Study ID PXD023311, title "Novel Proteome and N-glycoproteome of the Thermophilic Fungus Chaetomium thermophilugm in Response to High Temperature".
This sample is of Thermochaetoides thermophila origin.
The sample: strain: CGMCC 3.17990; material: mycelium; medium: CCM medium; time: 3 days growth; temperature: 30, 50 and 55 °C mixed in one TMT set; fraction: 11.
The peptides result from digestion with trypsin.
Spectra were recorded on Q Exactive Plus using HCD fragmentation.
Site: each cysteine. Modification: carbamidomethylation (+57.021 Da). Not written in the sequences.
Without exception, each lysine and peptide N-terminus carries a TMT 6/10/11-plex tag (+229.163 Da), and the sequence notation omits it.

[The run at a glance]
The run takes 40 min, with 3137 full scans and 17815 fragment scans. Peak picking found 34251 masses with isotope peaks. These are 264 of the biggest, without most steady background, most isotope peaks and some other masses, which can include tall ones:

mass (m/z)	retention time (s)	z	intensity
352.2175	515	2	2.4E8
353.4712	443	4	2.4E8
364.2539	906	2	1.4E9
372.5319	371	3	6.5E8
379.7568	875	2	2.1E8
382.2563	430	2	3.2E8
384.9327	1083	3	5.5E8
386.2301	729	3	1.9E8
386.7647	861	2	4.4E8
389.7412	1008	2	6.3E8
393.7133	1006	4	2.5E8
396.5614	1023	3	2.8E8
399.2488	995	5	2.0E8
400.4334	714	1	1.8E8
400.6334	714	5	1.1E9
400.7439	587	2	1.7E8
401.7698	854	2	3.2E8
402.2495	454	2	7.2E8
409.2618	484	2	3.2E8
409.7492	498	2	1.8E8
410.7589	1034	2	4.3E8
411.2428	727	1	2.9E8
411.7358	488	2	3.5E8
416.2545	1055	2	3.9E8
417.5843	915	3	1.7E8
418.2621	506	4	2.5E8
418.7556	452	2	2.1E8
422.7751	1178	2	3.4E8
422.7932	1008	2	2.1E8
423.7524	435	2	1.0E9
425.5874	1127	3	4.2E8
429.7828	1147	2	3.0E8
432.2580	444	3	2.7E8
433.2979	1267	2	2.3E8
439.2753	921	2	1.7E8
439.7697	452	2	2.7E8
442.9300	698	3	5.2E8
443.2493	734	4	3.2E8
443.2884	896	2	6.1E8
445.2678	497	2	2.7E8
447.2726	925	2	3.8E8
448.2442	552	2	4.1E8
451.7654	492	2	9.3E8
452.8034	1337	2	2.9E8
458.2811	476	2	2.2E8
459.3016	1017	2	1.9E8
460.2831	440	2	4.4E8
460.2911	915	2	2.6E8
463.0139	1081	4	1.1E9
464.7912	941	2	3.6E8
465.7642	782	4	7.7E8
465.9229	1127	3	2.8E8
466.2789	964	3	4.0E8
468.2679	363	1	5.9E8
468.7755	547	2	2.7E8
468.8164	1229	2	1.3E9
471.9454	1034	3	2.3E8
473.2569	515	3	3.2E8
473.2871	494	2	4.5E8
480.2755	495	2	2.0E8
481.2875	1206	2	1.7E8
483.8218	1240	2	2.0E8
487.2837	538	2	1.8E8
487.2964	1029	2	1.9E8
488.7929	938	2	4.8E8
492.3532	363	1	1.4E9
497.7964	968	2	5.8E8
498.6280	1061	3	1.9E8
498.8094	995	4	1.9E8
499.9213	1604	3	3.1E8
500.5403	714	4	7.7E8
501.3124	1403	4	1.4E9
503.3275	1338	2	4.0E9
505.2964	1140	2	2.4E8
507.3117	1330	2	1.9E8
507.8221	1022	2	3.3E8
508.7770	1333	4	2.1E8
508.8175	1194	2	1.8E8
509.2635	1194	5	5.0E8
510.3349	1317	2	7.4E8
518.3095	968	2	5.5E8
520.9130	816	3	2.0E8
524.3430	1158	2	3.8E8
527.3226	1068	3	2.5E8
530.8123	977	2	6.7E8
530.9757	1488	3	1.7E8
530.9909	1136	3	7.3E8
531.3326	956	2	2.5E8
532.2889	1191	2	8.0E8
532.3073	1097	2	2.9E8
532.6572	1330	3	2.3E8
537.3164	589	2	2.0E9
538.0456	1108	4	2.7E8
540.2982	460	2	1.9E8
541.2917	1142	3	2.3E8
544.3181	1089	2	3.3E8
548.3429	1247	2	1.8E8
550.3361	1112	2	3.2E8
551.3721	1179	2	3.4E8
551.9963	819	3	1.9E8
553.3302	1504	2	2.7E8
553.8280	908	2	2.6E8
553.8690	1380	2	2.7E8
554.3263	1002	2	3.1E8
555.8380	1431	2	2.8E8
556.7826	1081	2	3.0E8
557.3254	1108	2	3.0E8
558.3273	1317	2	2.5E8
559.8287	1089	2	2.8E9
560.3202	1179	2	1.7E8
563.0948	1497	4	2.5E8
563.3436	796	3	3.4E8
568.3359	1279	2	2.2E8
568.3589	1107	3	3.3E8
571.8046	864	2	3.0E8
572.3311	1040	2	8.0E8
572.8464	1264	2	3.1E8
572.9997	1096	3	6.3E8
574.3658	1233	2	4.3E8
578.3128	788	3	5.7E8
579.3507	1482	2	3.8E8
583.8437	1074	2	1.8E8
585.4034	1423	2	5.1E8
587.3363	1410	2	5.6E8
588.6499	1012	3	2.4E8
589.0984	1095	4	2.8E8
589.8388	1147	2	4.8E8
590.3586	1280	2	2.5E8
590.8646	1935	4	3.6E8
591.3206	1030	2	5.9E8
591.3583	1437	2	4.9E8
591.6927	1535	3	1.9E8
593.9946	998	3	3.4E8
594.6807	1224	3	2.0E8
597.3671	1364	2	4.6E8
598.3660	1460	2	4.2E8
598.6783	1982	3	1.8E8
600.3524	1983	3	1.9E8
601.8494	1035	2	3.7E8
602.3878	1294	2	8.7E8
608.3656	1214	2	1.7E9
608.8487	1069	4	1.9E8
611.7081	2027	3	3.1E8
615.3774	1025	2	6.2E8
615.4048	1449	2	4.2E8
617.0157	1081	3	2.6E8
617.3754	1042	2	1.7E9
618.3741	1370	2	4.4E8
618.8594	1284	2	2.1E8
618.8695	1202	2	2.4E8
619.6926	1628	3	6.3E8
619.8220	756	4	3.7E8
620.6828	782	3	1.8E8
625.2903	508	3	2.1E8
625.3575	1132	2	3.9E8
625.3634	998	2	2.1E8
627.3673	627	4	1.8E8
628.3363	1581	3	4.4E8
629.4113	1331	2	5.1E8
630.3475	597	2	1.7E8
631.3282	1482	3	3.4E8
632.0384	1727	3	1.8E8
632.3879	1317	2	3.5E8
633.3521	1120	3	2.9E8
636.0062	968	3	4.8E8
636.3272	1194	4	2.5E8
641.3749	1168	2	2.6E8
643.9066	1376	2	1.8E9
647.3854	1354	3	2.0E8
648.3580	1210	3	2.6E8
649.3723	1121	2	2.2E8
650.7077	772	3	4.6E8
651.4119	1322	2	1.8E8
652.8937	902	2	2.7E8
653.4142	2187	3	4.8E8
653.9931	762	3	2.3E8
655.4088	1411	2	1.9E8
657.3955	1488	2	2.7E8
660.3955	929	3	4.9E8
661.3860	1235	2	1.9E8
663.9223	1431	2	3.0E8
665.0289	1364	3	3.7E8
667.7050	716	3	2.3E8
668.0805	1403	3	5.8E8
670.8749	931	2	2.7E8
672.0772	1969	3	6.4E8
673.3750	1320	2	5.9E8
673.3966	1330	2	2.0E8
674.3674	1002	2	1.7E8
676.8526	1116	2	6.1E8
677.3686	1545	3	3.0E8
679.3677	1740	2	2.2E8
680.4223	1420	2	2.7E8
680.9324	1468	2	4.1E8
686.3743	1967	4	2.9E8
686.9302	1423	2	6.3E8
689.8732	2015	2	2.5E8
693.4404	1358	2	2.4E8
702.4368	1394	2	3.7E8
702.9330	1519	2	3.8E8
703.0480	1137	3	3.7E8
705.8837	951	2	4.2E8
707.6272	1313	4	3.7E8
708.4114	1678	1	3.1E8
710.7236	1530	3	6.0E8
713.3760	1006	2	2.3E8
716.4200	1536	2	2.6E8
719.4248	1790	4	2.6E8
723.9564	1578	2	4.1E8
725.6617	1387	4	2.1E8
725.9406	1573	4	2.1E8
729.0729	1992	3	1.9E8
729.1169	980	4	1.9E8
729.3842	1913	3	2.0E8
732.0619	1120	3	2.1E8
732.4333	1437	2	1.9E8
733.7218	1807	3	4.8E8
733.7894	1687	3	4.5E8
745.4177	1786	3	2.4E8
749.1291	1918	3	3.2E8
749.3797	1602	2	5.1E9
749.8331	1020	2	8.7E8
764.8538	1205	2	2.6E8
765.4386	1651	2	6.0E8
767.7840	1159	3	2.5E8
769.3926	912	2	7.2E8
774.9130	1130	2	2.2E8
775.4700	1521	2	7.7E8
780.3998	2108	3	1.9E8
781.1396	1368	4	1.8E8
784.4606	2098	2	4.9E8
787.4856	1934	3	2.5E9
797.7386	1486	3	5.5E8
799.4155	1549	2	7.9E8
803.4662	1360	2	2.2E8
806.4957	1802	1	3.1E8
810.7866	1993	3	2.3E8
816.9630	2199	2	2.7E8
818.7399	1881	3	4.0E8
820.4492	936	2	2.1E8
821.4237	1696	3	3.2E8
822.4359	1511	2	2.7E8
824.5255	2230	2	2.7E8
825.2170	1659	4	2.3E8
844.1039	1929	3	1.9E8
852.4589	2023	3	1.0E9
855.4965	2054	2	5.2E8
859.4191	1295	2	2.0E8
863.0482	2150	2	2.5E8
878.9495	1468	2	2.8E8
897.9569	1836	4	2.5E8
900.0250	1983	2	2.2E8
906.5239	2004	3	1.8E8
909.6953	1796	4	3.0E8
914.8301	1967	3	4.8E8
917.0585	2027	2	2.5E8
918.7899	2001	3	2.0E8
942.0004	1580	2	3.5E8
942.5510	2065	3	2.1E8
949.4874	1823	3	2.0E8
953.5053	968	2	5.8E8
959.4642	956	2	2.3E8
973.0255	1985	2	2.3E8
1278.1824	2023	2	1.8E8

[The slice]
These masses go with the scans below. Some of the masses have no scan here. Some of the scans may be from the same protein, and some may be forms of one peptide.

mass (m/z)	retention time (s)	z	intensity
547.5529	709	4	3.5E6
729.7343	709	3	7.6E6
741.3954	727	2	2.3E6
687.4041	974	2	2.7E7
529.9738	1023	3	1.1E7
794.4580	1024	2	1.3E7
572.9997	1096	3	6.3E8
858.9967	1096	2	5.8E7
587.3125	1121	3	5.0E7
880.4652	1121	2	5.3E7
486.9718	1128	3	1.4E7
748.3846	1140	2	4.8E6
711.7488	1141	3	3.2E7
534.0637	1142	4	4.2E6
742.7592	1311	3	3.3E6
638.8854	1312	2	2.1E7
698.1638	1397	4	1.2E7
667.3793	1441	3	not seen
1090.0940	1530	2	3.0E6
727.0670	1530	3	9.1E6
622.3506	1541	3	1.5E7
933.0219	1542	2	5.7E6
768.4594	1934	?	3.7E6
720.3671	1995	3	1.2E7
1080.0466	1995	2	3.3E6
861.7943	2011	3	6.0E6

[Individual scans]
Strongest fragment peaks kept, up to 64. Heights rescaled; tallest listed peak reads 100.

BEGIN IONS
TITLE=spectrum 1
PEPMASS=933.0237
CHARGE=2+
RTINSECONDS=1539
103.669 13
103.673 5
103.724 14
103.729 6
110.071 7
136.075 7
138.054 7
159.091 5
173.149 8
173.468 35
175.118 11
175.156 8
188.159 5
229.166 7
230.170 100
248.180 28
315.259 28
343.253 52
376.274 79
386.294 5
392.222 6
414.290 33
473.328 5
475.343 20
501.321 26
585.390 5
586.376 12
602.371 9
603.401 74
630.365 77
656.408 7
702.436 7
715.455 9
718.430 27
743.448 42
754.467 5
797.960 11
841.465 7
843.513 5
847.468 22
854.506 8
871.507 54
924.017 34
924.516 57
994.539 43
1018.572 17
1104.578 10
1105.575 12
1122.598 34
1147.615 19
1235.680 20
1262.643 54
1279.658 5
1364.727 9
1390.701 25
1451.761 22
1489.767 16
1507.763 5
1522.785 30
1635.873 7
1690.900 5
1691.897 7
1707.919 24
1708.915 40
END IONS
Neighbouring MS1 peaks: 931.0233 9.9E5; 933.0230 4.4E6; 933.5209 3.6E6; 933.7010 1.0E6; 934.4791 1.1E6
Interpreted peaks: 230.170 (tag ion), 376.274 (y1), 630.365 (b4), 603.401 (y3), 924.516 (parent-NH3(2+)), 871.507 (b6), 1262.643 (b9), 343.253 (b1), 994.539 (y6), 743.448 (b5), 924.017 (parent-H2O(2+)), 1122.598 (y7), 414.290 (b2), 1522.785 (y11), 315.259 (a1), 718.430 (y4), 501.321 (b3), 1390.701 (b10), 847.468 (y5), 1451.761 (y10), 1235.680 (y8), 475.343 (y2), 1147.615 (b8), 1018.572 (b7), 1489.767 (b11), 586.376 (y3-NH3), 1105.575 (y7-NH3), 1104.578 (y7-H2O), 602.371 (a4), 715.455 (a5), 1364.727 (y9), 585.390 (y3-H2O), 386.294 (a2), 473.328 (a3), 843.513 (a6)
Rank 1: LASEIQFEDQVK (firm, 99%)

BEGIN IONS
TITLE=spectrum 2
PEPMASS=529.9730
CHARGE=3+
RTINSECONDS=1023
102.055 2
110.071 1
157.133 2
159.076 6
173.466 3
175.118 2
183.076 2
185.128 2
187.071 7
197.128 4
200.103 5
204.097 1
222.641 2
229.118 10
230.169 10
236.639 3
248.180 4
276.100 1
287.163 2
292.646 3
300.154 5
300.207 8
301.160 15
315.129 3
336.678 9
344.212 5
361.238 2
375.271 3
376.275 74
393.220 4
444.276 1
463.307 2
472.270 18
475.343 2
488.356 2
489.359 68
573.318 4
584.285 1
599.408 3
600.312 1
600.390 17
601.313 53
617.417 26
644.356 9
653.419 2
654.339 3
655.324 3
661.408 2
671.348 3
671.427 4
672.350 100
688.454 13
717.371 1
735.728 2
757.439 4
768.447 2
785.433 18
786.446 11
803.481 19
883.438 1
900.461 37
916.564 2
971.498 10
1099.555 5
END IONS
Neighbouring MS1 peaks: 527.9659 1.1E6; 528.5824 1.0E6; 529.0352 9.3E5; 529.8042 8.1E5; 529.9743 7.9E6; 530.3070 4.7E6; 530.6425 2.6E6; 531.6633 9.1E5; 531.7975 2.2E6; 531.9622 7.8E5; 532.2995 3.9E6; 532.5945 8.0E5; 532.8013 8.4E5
Interpreted peaks: 672.350 (b4), 376.275 (y1), 489.359 (y2), 601.313 (b3), 900.461 (b6), 617.417 (y3), 803.481 (y5), 785.433 (b5), 472.270 (b2), 600.390 (y3-NH3), 688.454 (y4), 229.118 (int(ID)), 230.169 (tag ion), 971.498 (b7), 644.356 (a4), 187.071 (int(DA)), 159.076 (int(DA-CO)), 300.154 (int(AID)), 344.212 (b1), 1099.555 (b8), 200.103 (int(AQ)), 573.318 (a3), 671.427 (y4-NH3), 757.439 (a5), 655.324 (b4-NH3), 315.129 (int(DAQ)), 654.339 (b4-H2O), 599.408 (y3-H2O), 157.133 (int(AI-CO)), 185.128 (int(AI)), 916.564 (y6), 102.055 (immonium E), 584.285 (b3-NH3), 883.438 (b6-NH3), 444.276 (a2)
Rank 1: NQEAIDAQLK (firm, 99%)

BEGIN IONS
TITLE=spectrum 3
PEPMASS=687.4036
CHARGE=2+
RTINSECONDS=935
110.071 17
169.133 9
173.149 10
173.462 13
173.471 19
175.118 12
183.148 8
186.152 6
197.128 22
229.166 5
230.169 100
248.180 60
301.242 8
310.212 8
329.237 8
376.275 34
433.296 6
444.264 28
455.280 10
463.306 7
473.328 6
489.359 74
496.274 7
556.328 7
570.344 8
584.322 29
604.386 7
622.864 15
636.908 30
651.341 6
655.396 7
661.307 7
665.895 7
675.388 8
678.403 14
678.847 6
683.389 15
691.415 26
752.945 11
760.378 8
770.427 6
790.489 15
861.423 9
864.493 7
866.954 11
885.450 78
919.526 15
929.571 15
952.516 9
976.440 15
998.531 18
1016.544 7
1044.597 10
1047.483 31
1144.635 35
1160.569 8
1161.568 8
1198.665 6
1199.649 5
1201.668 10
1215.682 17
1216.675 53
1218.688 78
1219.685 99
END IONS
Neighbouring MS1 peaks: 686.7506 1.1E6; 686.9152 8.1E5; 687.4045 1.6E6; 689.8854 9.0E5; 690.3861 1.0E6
Interpreted peaks: 230.169 (tag ion), 885.450 (b6), 489.359 (y2), 376.275 (y1), 584.322 (b3), 691.415 (y4), 998.531 (b7), 683.389 (b4), 790.489 (y5), 919.526 (y6), 678.403 (parent-H2O(2+)), 455.280 (b2), 655.396 (a4), 604.386 (y3), 556.328 (a3), 770.427 (b5)
Rank 1: PQEVSDIK (firm, 99%)

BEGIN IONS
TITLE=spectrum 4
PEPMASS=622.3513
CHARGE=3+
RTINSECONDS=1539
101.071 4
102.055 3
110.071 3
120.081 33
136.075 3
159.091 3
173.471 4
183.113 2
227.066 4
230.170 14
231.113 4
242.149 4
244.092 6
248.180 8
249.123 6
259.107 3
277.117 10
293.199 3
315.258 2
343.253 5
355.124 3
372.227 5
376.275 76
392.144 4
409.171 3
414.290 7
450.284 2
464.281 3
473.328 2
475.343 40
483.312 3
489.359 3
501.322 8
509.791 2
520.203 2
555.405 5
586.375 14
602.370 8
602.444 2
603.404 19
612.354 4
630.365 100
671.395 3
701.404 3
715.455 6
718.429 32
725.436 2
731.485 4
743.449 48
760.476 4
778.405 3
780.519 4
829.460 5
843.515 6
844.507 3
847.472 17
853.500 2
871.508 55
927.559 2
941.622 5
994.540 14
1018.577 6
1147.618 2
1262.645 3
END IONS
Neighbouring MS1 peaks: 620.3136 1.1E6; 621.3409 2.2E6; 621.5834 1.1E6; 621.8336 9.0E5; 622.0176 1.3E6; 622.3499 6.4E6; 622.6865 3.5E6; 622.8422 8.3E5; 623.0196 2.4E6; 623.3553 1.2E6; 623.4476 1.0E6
The same neutral mass as scan 1, in a different charge state and at about the same time. The peaks in common include scan 1's b8, b9, y1, y2, y3, y4, y5 and y6.
Interpreted peaks: 630.365 (b4), 376.275 (y1), 871.508 (b6), 743.449 (b5), 475.343 (y2), 120.081 (immonium F), 718.429 (y4), 603.404 (y3), 847.472 (y5), 586.375 (y3-NH3), 994.540 (y6), 230.170 (tag ion), 277.117 (int(FE)), 602.370 (a4), 501.322 (b3), 414.290 (b2), 244.092 (int(DQ)), 1018.577 (b7), 715.455 (a5), 843.515 (a6), 249.123 (int(FE-CO)), 829.460 (y5-H2O), 343.253 (b1), 612.354 (b4-H2O), 392.144 (int(FED)), 242.149 (int(IQ)), 101.071 (immonium Q), 701.404 (y4-NH3), 259.107 (int(FE-H2O)), 483.312 (b3-H2O), 102.055 (immonium E), 1262.645 (b9), 520.203 (int(QFED)), 853.500 (b6-H2O), 1147.618 (b8), 725.436 (b5-H2O), 473.328 (a3), 315.258 (a1)
Rank 1: LASEIQFEDQVK (firm, 99%)

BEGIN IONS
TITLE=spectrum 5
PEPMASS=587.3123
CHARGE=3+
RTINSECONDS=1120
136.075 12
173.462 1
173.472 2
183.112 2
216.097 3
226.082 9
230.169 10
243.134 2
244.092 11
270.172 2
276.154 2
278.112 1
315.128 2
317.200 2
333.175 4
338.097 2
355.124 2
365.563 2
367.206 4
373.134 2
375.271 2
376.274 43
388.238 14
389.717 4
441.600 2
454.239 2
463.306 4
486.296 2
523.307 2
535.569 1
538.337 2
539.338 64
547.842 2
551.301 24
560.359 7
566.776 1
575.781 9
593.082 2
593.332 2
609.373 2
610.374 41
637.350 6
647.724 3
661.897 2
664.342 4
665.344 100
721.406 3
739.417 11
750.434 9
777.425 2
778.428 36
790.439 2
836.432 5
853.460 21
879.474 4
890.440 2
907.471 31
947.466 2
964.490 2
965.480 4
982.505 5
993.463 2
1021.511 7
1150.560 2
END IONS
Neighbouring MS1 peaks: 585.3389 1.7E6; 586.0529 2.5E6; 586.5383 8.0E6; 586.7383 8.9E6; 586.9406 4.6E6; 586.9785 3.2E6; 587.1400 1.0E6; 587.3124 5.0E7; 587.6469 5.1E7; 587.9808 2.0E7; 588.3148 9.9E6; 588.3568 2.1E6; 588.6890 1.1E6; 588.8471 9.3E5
Interpreted peaks: 665.344 (b4), 539.338 (y2), 376.274 (y1), 610.374 (y3), 778.428 (b5), 907.471 (b6), 551.301 (b3), 853.460 (y5), 388.238 (b2), 136.075 (immonium Y), 244.092 (int(EN)), 739.417 (y4), 230.169 (tag ion), 226.082 (int(EN-H2O)), 750.434 (a5), 1021.511 (b7), 637.350 (a4), 982.505 (y6), 836.432 (y5-NH3), 965.480 (y6-NH3), 879.474 (a6), 216.097 (int(EN-CO)), 721.406 (y4-H2O), 964.490 (y6-H2O), 315.128 (int(NEA)), 243.134 (int(IE)), 373.134 (int(ENE)), 317.200 (b1), 523.307 (a3), 355.124 (int(ENE-H2O)), 890.440 (b6-NH3), 270.172 (y2(2+)), 1150.560 (b8), 278.112 (int(YN))
Rank 1: SAYNIENEAYK (firm, 99%)

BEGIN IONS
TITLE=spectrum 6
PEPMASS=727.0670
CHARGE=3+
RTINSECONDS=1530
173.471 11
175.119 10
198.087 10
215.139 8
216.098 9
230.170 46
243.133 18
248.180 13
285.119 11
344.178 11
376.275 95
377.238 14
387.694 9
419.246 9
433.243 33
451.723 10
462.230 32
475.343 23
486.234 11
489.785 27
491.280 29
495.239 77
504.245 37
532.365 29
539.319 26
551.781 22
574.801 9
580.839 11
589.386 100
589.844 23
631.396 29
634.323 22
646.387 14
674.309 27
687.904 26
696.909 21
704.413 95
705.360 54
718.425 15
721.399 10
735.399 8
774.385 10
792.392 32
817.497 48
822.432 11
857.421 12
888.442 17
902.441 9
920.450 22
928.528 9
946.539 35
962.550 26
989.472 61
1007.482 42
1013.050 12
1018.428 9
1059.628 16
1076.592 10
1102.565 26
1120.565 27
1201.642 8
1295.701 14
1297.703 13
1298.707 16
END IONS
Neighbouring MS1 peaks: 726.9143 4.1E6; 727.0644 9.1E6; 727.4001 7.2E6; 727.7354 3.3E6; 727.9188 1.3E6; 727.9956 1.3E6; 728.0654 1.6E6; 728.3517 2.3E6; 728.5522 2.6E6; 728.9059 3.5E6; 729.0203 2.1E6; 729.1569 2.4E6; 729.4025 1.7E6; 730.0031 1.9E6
Interpreted peaks: 589.386 (y4), 376.275 (y1), 704.413 (y5), 989.472 (b8-H2O), 705.360 (b5), 817.497 (y6), 230.170 (tag ion), 1007.482 (b8), 946.539 (y7), 792.392 (b6), 532.365 (y3), 1120.565 (b9), 1102.565 (b9-H2O), 475.343 (y2), 920.450 (b7), 634.323 (b4), 243.133 (int(LE)), 1059.628 (y8), 198.087 (int(SQ-H2O)), 774.385 (b6-H2O), 902.441 (b7-H2O), 928.528 (y7-H2O), 216.098 (int(SQ)), 215.139 (int(LE-CO))
Rank 1: SESTASQSLLELDGGVK (firm, 99%)
Probable second peptide in the scan: FNPFSPSAK, 2+, precursor 726.92. Ions: 491.280 (b2), 631.396 (y4), 718.425 (y5), 735.399 (b4), 822.432 (b5), 962.550 (y7), 1076.592 (y8)

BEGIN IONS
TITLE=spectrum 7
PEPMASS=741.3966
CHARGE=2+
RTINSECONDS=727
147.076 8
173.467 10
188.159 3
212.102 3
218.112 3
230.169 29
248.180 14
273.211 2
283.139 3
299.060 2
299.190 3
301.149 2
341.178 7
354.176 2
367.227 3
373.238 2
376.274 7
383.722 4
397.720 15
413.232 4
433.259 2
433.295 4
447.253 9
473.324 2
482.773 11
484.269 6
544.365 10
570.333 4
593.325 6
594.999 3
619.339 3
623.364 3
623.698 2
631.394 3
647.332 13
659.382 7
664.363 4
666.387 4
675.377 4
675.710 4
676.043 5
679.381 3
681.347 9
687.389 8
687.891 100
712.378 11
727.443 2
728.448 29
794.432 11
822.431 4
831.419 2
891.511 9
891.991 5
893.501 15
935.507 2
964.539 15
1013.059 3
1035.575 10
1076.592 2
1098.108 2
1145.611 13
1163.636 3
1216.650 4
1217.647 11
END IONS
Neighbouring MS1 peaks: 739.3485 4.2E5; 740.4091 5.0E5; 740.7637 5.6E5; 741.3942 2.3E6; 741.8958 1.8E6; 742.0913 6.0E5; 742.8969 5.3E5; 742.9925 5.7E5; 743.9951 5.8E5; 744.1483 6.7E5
Interpreted peaks: 230.169 (tag ion), 893.501 (b6), 964.539 (b7), 1145.611 (b9-H2O), 794.432 (b5), 482.773 (b7(2+)), 1035.575 (b8), 447.253 (b6(2+)), 681.347 (b4), 147.076 (y1), 1163.636 (b9), 218.112 (y2), 367.227 (b1), 301.149 (y3-H2O)
Rank 1: HAQDLVAAQTAQ (firm, 99%)

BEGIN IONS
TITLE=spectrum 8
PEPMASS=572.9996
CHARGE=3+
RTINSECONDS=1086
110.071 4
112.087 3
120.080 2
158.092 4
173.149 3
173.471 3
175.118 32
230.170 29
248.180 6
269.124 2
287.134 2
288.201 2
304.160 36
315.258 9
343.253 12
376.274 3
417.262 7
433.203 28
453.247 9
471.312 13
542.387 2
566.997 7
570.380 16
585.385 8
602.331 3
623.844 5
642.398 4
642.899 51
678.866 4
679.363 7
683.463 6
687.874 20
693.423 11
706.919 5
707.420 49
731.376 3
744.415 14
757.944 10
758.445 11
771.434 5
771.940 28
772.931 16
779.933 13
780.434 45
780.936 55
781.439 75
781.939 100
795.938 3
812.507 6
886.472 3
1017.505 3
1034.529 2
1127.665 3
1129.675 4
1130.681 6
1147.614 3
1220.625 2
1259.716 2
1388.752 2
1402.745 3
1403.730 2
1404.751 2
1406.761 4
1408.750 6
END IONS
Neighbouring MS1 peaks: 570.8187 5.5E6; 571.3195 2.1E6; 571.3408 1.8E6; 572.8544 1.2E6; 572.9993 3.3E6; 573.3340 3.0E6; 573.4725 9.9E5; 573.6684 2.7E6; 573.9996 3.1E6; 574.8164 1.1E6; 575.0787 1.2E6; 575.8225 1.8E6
Interpreted peaks: 642.899 (b7(2+)), 707.420 (b8(2+)), 304.160 (y2), 175.118 (y1), 230.170 (tag ion), 771.940 (b9(2+)), 433.203 (y3), 687.874 (y9(2+)), 570.380 (b3), 471.312 (b2), 343.253 (b1), 453.247 (y5(2+)), 315.258 (a1), 585.385 (b6(2+)), 679.363 (y9-NH3(2+)), 566.997 (parent-H2O(3+)), 683.463 (b4), 812.507 (b5), 623.844 (y8(2+)), 158.092 (y1-NH3), 678.866 (y9-H2O(2+)), 731.376 (int(EKDE)), 112.087 (immonium R-NH3), 602.331 (int(EKD)), 1147.614 (y7), 1017.505 (y6-NH3), 1034.529 (y6), 542.387 (a3), 287.134 (y2-NH3)
Rank 1: IQVLEKDEER (firm, 99%)

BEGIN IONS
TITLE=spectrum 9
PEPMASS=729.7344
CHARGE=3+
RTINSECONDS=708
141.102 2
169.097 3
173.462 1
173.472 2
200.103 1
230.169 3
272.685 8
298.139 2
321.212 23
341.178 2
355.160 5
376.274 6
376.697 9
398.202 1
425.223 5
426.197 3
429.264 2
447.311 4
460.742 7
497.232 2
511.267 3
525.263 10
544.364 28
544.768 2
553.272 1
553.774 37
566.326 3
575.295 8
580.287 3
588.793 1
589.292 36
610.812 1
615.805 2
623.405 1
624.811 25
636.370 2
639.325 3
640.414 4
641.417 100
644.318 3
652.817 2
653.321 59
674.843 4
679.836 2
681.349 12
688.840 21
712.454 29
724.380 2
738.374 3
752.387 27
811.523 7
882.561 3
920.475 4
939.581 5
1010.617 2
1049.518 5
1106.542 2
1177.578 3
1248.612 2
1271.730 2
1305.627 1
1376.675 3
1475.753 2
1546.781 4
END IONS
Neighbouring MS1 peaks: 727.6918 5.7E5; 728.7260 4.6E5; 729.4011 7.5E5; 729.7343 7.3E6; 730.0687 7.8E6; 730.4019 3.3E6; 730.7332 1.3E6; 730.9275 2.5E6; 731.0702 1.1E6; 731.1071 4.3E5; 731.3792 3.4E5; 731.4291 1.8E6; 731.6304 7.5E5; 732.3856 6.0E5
Interpreted peaks: 641.417 (y4), 653.321 (b12(2+)), 553.774 (b9(2+)), 589.292 (b10(2+)), 712.454 (y5), 544.364 (y3), 752.387 (b5), 624.811 (b11(2+)), 321.212 (y4(2+)), 688.840 (b13(2+)), 681.349 (b4), 525.263 (b8(2+)), 376.697 (b5(2+)), 272.685 (y3(2+)), 460.742 (b7(2+)), 811.523 (y6), 376.274 (y1), 939.581 (y8), 355.160 (int(DAPA)), 1049.518 (b8), 425.223 (b6(2+)), 447.311 (y2), 1546.781 (b15), 920.475 (b7), 230.169 (tag ion), 580.287 (b10-H2O(2+)), 1376.675 (b13), 169.097 (int(AP)), 566.326 (b3), 738.374 (b14(2+)), 882.561 (y7), 644.318 (b12-H2O(2+)), 426.197 (int(PAEGA)), 1177.578 (b10), 341.178 (b4(2+)), 298.139 (int(PAE)), 544.768 (b9-H2O(2+)), 141.102 (int(AP-CO)), 1475.753 (b14), 615.805 (b11-H2O(2+)), 1106.542 (b9), 1010.617 (y9), 497.232 (int(PAEGAA)), 429.264 (b2), 1248.612 (b11), 679.836 (b13-H2O(2+)), 623.405 (y4-H2O), 200.103 (int(GAA)), 1305.627 (b12)
Rank 1: AQHDAPAEGAAGAVAPPAK (firm, 99%)

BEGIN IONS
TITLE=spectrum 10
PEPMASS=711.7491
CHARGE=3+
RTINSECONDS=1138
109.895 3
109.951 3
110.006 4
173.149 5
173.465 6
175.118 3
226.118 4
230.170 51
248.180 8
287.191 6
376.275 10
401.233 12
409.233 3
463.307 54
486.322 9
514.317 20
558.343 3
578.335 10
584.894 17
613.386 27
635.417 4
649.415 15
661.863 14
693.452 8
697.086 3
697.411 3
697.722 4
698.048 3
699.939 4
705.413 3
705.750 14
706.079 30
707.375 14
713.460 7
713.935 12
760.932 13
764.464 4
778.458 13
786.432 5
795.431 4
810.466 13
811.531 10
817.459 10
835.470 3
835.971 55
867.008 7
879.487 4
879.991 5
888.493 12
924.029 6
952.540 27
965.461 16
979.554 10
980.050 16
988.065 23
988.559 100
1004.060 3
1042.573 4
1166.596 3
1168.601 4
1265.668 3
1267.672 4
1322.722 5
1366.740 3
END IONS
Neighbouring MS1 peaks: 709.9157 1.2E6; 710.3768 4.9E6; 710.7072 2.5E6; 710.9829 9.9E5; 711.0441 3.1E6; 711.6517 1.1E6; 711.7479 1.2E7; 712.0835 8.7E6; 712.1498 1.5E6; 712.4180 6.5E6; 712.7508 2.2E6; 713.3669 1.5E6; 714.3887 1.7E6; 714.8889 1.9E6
Interpreted peaks: 835.971 (b11(2+)), 463.307 (y2), 230.170 (tag ion), 706.079 (parent-NH3(3+)), 613.386 (b4), 514.317 (b3), 584.894 (b7(2+)), 965.461 (y6), 649.415 (b8(2+)), 705.750 (parent-H2O(3+)), 707.375 (y4), 661.863 (y7(2+)), 778.458 (b10(2+)), 760.932 (y9(2+)), 810.466 (y10(2+)), 713.935 (b9(2+)), 401.233 (b2), 578.335 (y3), 376.275 (y1), 811.531 (b6), 486.322 (a3), 867.008 (y11(2+)), 924.029 (y12(2+)), 287.191 (b1), 1322.722 (y7), 879.991 (b12(2+) iso1), 879.487 (b12(2+))
Rank 1: GNLVVVKEEEDSK (firm, 99%)

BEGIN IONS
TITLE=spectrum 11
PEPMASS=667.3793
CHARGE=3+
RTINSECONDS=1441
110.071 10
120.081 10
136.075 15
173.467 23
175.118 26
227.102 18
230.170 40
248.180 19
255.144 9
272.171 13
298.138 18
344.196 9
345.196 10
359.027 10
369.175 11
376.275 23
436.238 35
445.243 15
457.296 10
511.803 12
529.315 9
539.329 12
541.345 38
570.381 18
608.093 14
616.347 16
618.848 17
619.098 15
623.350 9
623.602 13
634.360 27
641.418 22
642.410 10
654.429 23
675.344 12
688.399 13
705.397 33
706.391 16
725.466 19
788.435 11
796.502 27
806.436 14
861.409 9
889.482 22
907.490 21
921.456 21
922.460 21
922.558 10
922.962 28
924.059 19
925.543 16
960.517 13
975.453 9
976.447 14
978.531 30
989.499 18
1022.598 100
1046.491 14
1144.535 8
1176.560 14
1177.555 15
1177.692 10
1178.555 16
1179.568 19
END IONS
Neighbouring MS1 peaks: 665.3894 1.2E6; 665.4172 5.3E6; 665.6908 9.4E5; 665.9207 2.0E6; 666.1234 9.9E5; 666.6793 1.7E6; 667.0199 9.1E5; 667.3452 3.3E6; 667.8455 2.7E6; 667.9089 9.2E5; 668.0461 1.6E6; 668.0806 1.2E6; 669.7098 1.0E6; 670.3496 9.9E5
Interpreted peaks: 1022.598 (y10), 230.170 (tag ion), 541.345 (y5), 705.397 (b5), 978.531 (b8), 796.502 (y8), 634.360 (b4), 175.118 (y1), 654.429 (y6), 889.482 (b7-H2O), 907.490 (b7), 725.466 (y7), 298.138 (int(APE)), 227.102 (int(PE)), 925.543 (y9), 616.347 (b4-H2O), 806.436 (b6), 960.517 (b8-H2O), 272.171 (y2), 511.803 (y10(2+)), 369.175 (int(APEA)), 788.435 (b6-H2O), 255.144 (y2-NH3)
Rank 1: TTTTATTAPEAALGVLPR (firm, 99%)

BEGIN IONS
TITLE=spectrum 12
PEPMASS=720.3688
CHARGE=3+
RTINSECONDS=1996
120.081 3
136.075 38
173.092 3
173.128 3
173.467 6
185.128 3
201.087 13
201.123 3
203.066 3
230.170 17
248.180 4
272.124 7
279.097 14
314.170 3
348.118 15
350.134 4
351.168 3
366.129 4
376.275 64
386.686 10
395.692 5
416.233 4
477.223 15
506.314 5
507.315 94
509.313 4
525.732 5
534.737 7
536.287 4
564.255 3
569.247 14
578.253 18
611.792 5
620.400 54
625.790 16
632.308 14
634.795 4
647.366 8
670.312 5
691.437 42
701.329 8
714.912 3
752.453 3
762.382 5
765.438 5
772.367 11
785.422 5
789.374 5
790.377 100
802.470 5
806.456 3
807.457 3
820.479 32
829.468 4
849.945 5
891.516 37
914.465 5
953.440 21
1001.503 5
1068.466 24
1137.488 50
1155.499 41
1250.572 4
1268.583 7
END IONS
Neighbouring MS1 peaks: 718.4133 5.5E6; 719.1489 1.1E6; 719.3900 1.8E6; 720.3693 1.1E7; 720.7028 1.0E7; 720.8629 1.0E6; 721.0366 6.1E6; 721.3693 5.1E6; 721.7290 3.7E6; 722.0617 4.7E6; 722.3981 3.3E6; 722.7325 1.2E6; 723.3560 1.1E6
Interpreted peaks: 790.377 (b6), 507.315 (y2), 376.275 (y1), 620.400 (y3), 1137.488 (b9-H2O), 691.437 (y4), 1155.499 (b9), 136.075 (immonium Y), 891.516 (y6), 820.479 (y5), 1068.466 (b8), 953.440 (b7), 230.170 (tag ion), 348.118 (int(YDS-H2O)), 632.308 (b4), 279.097 (int(YD)), 201.087 (int(AE)), 772.367 (b6-H2O), 701.329 (b5-H2O), 1268.583 (b10), 272.124 (int(AEA)), 762.382 (a6), 802.470 (y5-H2O), 1250.572 (b10-H2O), 350.134 (int(AYD)), 416.233 (b2), 366.129 (int(YDS)), 185.128 (int(IA)), 173.128 (int(SI-CO)), 173.092 (int(AE-CO)), 203.066 (int(DS)), 201.123 (int(SI)), 314.170 (int(IAE))
Rank 1: ADTDSAYDSIAEALMK (firm, 99%)

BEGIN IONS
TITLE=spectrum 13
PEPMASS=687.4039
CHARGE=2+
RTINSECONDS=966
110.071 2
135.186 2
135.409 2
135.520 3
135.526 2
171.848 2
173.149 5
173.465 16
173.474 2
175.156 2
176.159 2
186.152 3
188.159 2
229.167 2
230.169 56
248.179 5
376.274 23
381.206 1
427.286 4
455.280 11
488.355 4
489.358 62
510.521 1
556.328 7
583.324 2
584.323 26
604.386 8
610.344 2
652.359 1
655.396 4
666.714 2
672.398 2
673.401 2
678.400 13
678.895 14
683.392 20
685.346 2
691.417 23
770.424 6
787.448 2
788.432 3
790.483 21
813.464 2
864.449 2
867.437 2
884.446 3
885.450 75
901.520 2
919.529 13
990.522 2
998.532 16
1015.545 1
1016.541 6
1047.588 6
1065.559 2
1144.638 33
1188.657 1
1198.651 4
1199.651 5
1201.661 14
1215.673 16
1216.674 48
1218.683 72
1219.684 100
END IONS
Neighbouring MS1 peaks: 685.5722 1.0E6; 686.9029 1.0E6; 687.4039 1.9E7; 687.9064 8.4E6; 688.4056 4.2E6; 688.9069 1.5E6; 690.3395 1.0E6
Same precursor as scan 3. Recurring here: that scan's b6, b7, y1, y2, y3, y4, y5 and y6.
Interpreted peaks: 885.450 (b6), 489.358 (y2), 230.169 (tag ion), 584.323 (b3), 376.274 (y1), 691.417 (y4), 790.483 (y5), 683.392 (b4), 998.532 (b7), 678.895 (parent-NH3(2+)), 678.400 (parent-H2O(2+)), 919.529 (y6), 455.280 (b2), 604.386 (y3), 556.328 (a3), 1047.588 (y7), 770.424 (b5), 655.396 (a4), 427.286 (a2), 673.401 (y4-H2O), 901.520 (y6-H2O), 867.437 (b6-H2O)
Rank 1: PQEVSDIK (firm, 99%)

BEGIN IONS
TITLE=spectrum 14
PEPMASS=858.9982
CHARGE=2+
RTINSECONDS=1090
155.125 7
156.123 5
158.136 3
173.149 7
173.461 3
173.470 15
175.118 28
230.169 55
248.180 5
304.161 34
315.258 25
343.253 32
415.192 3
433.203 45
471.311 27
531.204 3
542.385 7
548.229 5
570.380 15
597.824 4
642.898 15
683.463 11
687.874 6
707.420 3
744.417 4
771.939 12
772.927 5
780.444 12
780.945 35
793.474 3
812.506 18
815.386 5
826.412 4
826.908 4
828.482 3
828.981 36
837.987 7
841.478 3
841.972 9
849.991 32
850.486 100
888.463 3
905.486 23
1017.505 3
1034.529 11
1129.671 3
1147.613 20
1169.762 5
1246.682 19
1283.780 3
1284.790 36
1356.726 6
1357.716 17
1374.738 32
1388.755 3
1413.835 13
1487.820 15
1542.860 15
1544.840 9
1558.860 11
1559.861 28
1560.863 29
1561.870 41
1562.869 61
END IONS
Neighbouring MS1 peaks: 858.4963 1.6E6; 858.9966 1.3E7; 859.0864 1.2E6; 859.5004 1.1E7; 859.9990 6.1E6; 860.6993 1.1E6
The same neutral mass as scan 8, in a different charge state and at about the same time. The peaks in common include that scan's b8(2+), b9(2+), y1, y2, y3, y6, y7 and y9(2+).
Interpreted peaks: 850.486 (parent-NH3(2+)), 230.169 (tag ion), 433.203 (y3), 1284.790 (b7), 304.161 (y2), 1374.738 (y9), 343.253 (b1), 849.991 (parent-H2O(2+)), 175.118 (y1), 471.311 (b2), 315.258 (a1), 905.486 (y5), 1147.613 (y7), 1246.682 (y8), 812.506 (b5), 1357.716 (y9-NH3), 1542.860 (b9), 570.380 (b3), 642.898 (b7(2+)), 1413.835 (b8), 771.939 (b9(2+)), 1034.529 (y6), 683.463 (b4), 542.385 (a3), 1356.726 (y9-H2O), 687.874 (y9(2+)), 1169.762 (b6), 548.229 (y4), 707.420 (b8(2+)), 888.463 (y5-NH3), 415.192 (y3-H2O), 1017.505 (y6-NH3), 531.204 (y4-NH3)
Rank 1: IQVLEKDEER (firm, 99%)

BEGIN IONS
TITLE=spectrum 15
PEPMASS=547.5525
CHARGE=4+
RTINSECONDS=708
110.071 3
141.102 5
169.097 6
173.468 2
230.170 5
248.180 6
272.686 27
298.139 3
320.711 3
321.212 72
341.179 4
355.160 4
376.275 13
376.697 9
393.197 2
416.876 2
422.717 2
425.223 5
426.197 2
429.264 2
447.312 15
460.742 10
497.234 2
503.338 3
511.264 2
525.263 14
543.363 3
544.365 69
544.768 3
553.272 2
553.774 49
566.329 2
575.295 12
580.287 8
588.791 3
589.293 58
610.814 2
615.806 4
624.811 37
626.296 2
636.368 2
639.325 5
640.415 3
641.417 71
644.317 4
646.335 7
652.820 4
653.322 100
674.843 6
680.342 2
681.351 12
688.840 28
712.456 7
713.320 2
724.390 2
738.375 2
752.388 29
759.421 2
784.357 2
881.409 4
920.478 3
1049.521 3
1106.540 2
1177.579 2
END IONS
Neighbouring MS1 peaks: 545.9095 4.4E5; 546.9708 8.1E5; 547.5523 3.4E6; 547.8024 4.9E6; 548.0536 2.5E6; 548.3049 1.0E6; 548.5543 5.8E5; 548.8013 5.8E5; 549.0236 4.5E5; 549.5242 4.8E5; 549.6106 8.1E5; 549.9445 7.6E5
The same neutral mass as scan 9, at another charge and at about the same time. Recurring here: that scan's b14(2+), y1, y2, y3, y3(2+), y4, y4(2+) and y5.
Interpreted peaks: 653.322 (b12(2+)), 321.212 (y4(2+)), 641.417 (y4), 544.365 (y3), 589.293 (b10(2+)), 553.774 (b9(2+)), 624.811 (b11(2+)), 752.388 (b5), 688.840 (b13(2+)), 272.686 (y3(2+)), 447.312 (y2), 525.263 (b8(2+)), 376.275 (y1), 681.351 (b4), 460.742 (b7(2+)), 376.697 (b5(2+)), 580.287 (b10-H2O(2+)), 712.456 (y5), 169.097 (int(AP)), 141.102 (int(AP-CO)), 425.223 (b6(2+)), 230.170 (tag ion), 644.317 (b12-H2O(2+)), 355.160 (int(DAPA)), 341.179 (b4(2+)), 615.806 (b11-H2O(2+)), 920.478 (b7), 1049.521 (b8), 110.071 (immonium H), 544.768 (b9-H2O(2+)), 298.139 (int(PAE)), 426.197 (int(PAEGA)), 738.375 (b14(2+)), 497.234 (int(PAEGAA)), 566.329 (b3), 724.390 (a5), 429.264 (b2), 1106.540 (b9), 1177.579 (b10)
Rank 1: AQHDAPAEGAAGAVAPPAK (firm, 99%)

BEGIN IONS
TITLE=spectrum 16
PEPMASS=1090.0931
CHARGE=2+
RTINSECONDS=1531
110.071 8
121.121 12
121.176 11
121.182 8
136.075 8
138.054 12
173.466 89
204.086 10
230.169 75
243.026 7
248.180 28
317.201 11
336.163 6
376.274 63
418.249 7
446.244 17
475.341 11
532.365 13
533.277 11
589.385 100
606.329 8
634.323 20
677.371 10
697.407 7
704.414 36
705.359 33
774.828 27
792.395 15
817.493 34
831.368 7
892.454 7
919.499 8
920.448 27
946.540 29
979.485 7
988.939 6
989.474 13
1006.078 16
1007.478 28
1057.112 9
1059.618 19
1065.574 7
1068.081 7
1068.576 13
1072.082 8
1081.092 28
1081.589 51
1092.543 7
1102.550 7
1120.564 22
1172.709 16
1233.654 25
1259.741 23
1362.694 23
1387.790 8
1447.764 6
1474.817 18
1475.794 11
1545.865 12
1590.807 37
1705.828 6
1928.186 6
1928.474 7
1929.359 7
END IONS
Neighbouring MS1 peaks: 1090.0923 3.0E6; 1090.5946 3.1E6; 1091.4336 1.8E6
The same neutral mass as scan 6, in a different charge state and at about the same time. The peaks in common include that scan's y1, y2, y3, y4, y5, y6, y7 and y8.
Interpreted peaks: 589.385 (y4), 230.169 (tag ion), 376.274 (y1), 1081.589 (parent-NH3(2+)), 1590.807 (b13), 704.414 (y5), 817.493 (y6), 705.359 (b5), 946.540 (y7), 1081.092 (parent-H2O(2+)), 1007.478 (b8), 920.448 (b7), 1233.654 (b10), 1259.741 (y10), 1362.694 (b11), 1120.564 (b9), 634.323 (b4), 1059.618 (y8), 1474.817 (y12), 446.244 (b2), 1172.709 (y9), 792.395 (b6), 532.365 (y3), 989.474 (b8-H2O), 1545.865 (y13), 533.277 (b3), 475.341 (y2), 1475.794 (b12), 317.201 (b1), 606.329 (a4), 1387.790 (y11), 418.249 (a2), 1102.550 (b9-H2O), 979.485 (a8), 892.454 (a7)
Rank 1: SESTASQSLLELDGGVK (firm, 99%)

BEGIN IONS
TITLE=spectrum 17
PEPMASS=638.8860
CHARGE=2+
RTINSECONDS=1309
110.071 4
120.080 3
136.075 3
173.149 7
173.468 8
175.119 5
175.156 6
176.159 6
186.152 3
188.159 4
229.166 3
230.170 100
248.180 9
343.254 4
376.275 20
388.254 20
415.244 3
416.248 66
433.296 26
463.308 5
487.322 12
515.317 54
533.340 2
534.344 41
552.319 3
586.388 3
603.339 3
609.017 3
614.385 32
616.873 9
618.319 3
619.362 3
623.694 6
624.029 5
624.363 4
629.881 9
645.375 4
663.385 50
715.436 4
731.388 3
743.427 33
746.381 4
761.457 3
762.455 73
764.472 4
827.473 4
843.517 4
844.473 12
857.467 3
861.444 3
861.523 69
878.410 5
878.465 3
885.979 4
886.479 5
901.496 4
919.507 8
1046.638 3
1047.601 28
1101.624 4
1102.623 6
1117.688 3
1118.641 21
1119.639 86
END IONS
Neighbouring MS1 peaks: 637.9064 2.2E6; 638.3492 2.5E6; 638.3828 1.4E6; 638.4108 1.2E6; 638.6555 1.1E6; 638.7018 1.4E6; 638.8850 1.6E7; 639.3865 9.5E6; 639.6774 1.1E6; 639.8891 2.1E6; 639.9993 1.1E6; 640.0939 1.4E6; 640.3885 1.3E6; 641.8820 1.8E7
Interpreted peaks: 230.170 (tag ion), 762.455 (y5), 861.523 (y6), 416.248 (b1), 515.317 (b2), 663.385 (y4), 534.344 (y3), 743.427 (b4), 614.385 (b3), 433.296 (y2), 388.254 (a1), 376.275 (y1), 844.473 (b5), 487.322 (a2), 629.881 (parent-H2O(2+)), 901.496 (b6), 843.517 (y6-H2O), 715.436 (a4), 645.375 (y4-H2O), 586.388 (a3)
Rank 1: WVVETGK (firm, 99%)

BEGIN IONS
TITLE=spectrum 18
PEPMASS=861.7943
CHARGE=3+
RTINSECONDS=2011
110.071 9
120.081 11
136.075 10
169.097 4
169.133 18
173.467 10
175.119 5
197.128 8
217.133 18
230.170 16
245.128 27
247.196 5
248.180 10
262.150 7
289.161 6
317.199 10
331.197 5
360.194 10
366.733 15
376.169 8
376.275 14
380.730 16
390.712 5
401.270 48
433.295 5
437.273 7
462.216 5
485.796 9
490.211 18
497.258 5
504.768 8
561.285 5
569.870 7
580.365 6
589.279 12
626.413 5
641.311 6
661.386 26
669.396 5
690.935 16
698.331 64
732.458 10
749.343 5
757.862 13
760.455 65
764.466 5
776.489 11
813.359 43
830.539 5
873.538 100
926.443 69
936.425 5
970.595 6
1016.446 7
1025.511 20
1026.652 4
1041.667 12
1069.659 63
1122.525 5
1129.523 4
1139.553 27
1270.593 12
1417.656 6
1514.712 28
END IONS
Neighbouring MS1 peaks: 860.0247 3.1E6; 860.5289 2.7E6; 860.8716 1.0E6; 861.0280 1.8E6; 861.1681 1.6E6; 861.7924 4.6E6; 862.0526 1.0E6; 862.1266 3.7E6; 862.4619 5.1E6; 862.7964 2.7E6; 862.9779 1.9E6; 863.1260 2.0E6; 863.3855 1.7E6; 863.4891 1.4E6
Interpreted peaks: no ion series assigned
Rank 1: no reliable match

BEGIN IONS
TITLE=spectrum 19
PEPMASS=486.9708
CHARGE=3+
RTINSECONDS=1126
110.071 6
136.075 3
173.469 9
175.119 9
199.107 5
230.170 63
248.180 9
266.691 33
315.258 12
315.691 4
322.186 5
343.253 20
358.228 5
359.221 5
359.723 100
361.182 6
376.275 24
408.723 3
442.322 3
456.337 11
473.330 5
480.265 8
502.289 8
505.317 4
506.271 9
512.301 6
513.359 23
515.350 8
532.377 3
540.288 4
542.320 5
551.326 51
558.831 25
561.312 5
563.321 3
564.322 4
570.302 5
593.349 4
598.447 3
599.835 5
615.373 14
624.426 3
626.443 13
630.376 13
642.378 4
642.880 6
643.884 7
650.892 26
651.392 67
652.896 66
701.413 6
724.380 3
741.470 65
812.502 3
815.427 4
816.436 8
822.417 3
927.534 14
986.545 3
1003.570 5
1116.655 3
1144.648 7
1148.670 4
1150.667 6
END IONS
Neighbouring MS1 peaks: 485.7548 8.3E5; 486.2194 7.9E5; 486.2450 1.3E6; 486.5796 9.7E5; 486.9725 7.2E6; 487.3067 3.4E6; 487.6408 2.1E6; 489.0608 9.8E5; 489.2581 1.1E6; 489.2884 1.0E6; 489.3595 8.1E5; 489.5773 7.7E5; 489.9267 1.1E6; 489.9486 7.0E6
Interpreted peaks: 359.723 (y4(2+)), 741.470 (b5), 230.170 (tag ion), 266.691 (y2(2+)), 558.831 (y8(2+)), 376.275 (y1), 513.359 (b3), 343.253 (b1), 927.534 (b7), 630.376 (y3-NH3), 626.443 (b4), 315.258 (a1), 456.337 (b2), 515.350 (y2-NH3), 816.436 (y5-NH3), 502.289 (y7(2+)), 701.413 (y4-NH3), 1003.570 (y7), 542.320 (b8(2+)), 315.691 (y3-NH3(2+)), 598.447 (a4), 1116.655 (y8), 812.502 (b6), 408.723 (y5-NH3(2+)), 986.545 (y7-NH3), 532.377 (y2)
Rank 1: IIGLDADRK (firm, 99%)

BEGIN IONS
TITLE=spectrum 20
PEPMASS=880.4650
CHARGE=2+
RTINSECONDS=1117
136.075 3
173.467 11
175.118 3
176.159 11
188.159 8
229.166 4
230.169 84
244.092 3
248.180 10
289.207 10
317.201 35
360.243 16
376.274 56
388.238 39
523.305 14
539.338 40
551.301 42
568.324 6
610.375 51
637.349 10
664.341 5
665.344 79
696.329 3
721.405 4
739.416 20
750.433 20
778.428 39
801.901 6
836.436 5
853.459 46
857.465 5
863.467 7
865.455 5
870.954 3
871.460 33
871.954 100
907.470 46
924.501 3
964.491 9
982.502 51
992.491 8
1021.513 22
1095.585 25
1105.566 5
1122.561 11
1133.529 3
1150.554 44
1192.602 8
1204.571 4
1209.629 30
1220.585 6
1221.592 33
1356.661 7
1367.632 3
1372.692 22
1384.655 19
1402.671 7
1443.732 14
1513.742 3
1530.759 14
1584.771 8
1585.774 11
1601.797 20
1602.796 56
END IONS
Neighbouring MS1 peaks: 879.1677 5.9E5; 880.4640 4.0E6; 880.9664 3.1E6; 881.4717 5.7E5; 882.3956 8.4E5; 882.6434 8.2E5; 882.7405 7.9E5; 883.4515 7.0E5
Same neutral mass as scan 5, at another charge and at about the same time. Recurring here: that scan's b7, b8, y1, y2, y3, y4, y5 and y6.
Interpreted peaks: 871.954 (parent-NH3(2+)), 230.169 (tag ion), 665.344 (b4), 376.274 (y1), 982.502 (y6), 610.375 (y3), 907.470 (b6), 853.459 (y5), 1150.554 (b8), 551.301 (b3), 539.338 (y2), 388.238 (b2), 778.428 (b5), 317.201 (b1), 871.460 (parent-H2O(2+)), 1221.592 (b9), 1209.629 (y8), 1095.585 (y7), 1372.692 (y9), 1021.513 (b7), 739.416 (y4), 750.433 (a5), 1384.655 (b10), 360.243 (a2), 523.305 (a3), 1443.732 (y10), 1122.561 (a8), 637.349 (a4), 289.207 (a1), 964.491 (y6-H2O), 1192.602 (y8-NH3), 1356.661 (a10), 836.436 (y5-NH3), 721.405 (y4-H2O), 1204.571 (b9-NH3), 136.075 (immonium Y), 1133.529 (b8-NH3), 1367.632 (b10-NH3), 244.092 (int(EN))
Rank 1: SAYNIENEAYK (firm, 99%)

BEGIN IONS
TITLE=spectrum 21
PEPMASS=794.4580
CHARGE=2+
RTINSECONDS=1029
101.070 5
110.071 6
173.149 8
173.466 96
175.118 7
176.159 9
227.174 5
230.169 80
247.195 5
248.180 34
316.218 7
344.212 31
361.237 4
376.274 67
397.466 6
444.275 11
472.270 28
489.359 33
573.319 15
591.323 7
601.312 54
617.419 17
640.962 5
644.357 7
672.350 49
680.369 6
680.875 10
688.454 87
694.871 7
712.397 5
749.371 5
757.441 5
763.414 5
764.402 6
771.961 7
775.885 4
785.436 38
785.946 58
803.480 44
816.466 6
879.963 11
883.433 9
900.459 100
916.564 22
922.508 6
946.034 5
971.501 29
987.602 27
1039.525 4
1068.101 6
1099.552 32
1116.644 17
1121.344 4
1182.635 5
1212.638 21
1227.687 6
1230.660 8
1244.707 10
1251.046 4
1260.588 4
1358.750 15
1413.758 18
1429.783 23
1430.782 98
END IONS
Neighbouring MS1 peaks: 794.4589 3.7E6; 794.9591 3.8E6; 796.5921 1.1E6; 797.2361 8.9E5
The same neutral mass as scan 2, at another charge and at about the same time. Recurring here: scan 2's b7, b8, y1, y2, y3, y4, y5 and y6.
Interpreted peaks: 900.459 (b6), 688.454 (y4), 230.169 (tag ion), 376.274 (y1), 785.946 (parent-NH3(2+)), 601.312 (b3), 672.350 (b4), 803.480 (y5), 785.436 (b5), 489.359 (y2), 1099.552 (b8), 344.212 (b1), 971.501 (b7), 472.270 (b2), 987.602 (y7), 916.564 (y6), 1212.638 (b9), 1116.644 (y8), 617.419 (y3), 573.319 (a3), 444.275 (a2), 1244.707 (y9), 883.433 (b6-NH3), 316.218 (a1), 644.357 (a4), 101.070 (immonium Q), 757.441 (a5)
Rank 1: NQEAIDAQLK (firm, 99%)

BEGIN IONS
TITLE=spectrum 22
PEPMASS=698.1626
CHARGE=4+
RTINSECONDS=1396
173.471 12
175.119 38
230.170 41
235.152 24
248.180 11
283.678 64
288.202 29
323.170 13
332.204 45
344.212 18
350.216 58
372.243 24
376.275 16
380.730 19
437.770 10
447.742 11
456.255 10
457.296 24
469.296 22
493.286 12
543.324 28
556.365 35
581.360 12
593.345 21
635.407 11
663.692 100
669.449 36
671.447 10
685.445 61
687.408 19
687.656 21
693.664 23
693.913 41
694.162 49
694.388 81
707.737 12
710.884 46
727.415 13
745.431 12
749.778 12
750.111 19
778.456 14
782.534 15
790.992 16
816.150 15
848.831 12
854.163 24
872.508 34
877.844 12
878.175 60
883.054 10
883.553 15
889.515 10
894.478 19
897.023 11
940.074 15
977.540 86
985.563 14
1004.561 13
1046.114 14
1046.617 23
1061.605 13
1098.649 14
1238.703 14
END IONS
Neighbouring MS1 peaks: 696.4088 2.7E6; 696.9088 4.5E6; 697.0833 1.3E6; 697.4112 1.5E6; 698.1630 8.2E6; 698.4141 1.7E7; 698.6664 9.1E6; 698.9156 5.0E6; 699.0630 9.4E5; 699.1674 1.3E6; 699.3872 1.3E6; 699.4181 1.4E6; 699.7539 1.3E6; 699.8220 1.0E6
Interpreted peaks: 685.445 (b8(2+)), 350.216 (y6(2+)), 694.162 (parent-NH3(4+) iso1), 710.884 (y13(2+)), 693.913 (parent-NH3(4+)), 230.170 (tag ion), 175.119 (y1), 669.449 (b4), 556.365 (b3), 872.508 (b20(3+)), 543.324 (y5), 457.296 (b2), 693.664 (parent-H2O(4+)), 1046.617 (b15(2+) iso1), 593.345 (y14(3+)), 894.478 (y8-NH3), 750.111 (b16(3+) iso1), 344.212 (b1), 790.992 (b10(2+)), 816.150 (y20(3+)), 940.074 (b13(2+)), 782.534 (b5), 883.553 (b12(2+) iso1), 778.456 (y19(3+)), 1046.114 (b15(2+)), 1004.561 (y16(2+)), 749.778 (b16(3+)), 848.831 (b19(3+)), 745.431 (y18(3+)), 707.737 (y17(3+)), 447.742 (y8-NH3(2+)), 456.255 (y8(2+)), 883.054 (b12(2+)), 889.515 (y14(2+))
Rank 1: NLVILTEKPNLANPDRPSIAR (firm, 99%)

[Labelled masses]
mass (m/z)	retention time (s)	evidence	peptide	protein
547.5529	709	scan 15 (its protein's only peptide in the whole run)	AQHDAPAEGAAGAVAPPAK	SANT SWI3, ADA2, N-coR and TFIIIB'' DNA-binding domain-containing protein (G0S124) (rests on one peptide)
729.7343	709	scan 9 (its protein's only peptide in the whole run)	AQHDAPAEGAAGAVAPPAK	SANT SWI3, ADA2, N-coR and TFIIIB'' DNA-binding domain-containing protein (G0S124) (rests on one peptide)
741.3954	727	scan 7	HAQDLVAAQTAQ	Reticulon-like protein (G0S8M4)
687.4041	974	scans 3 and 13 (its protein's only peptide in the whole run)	PQEVSDIK	60S ribosomal protein L38-like protein (G0SG89) (rests on one peptide)
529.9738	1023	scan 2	NQEAIDAQLK	Reticulon-like protein (G0S8M4)
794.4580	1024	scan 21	NQEAIDAQLK	Reticulon-like protein (G0S8M4)
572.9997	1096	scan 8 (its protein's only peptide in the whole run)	IQVLEKDEER	40S ribosomal protein S19-like protein (G0SFK8) (rests on one peptide)
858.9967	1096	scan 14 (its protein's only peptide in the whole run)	IQVLEKDEER	40S ribosomal protein S19-like protein (G0SFK8) (rests on one peptide)
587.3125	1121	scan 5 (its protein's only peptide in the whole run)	SAYNIENEAYK	cyclin-dependent kinase (G0S7K2) (rests on one peptide)
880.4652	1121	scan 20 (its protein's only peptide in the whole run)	SAYNIENEAYK	cyclin-dependent kinase (G0S7K2) (rests on one peptide)
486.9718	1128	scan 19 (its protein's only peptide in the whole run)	IIGLDADRK	WD40 repeat-containing protein (G0S0H2) (rests on one peptide)
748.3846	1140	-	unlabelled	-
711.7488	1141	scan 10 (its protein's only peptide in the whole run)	GNLVVVKEEEDSK	Large ribosomal subunit protein mL67 (G0S4G5) (rests on one peptide)
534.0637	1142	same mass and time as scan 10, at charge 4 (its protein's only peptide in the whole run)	GNLVVVKEEEDSK	Large ribosomal subunit protein mL67 (G0S4G5) (rests on one peptide)
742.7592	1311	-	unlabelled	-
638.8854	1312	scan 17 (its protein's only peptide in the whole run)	WVVETGK	L-ornithine N(5)-monooxygenase [NAD(P)H] (G0S8B7) (rests on one peptide)
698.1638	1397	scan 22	NLVILTEKPNLANPDRPSIAR	Cleavage and polyadenylation specificity factor subunit 2 (G0S2F2)
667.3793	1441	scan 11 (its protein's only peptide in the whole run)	TTTTATTAPEAALGVLPR	Exoribonuclease phosphorolytic domain-containing protein (G0SCD1) (rests on one peptide)
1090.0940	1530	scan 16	SESTASQSLLELDGGVK	Cleavage and polyadenylation specificity factor subunit 2 (G0S2F2)
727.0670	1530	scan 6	SESTASQSLLELDGGVK	Cleavage and polyadenylation specificity factor subunit 2 (G0S2F2)
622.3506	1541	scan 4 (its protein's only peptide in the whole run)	LASEIQFEDQVK	Uncharacterized protein (G0S2I4) (rests on one peptide)
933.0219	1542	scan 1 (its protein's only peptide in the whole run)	LASEIQFEDQVK	Uncharacterized protein (G0S2I4) (rests on one peptide)
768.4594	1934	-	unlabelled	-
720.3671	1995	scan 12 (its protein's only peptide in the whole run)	ADTDSAYDSIAEALMK	Proline dehydrogenase (G0SI62) (rests on one peptide)
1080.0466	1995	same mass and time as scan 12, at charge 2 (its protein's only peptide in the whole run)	ADTDSAYDSIAEALMK	Proline dehydrogenase (G0SI62) (rests on one peptide)
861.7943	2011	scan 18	unlabelled	-

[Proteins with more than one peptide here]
- Scans 2, 7 and 21: 2 peptides of Reticulon-like protein (CTHT_0038600, G0S8M4, Chaetomium thermophilum). These scans cover residues 250-271 of its 358 residues.
- Scans 6, 16 and 22: 2 peptides of Cleavage and polyadenylation specificity factor subunit 2 (CTHT_0017020, G0S2F2, Chaetomium thermophilum). These scans cover residues 12-28 and 433-453 of its 998 residues.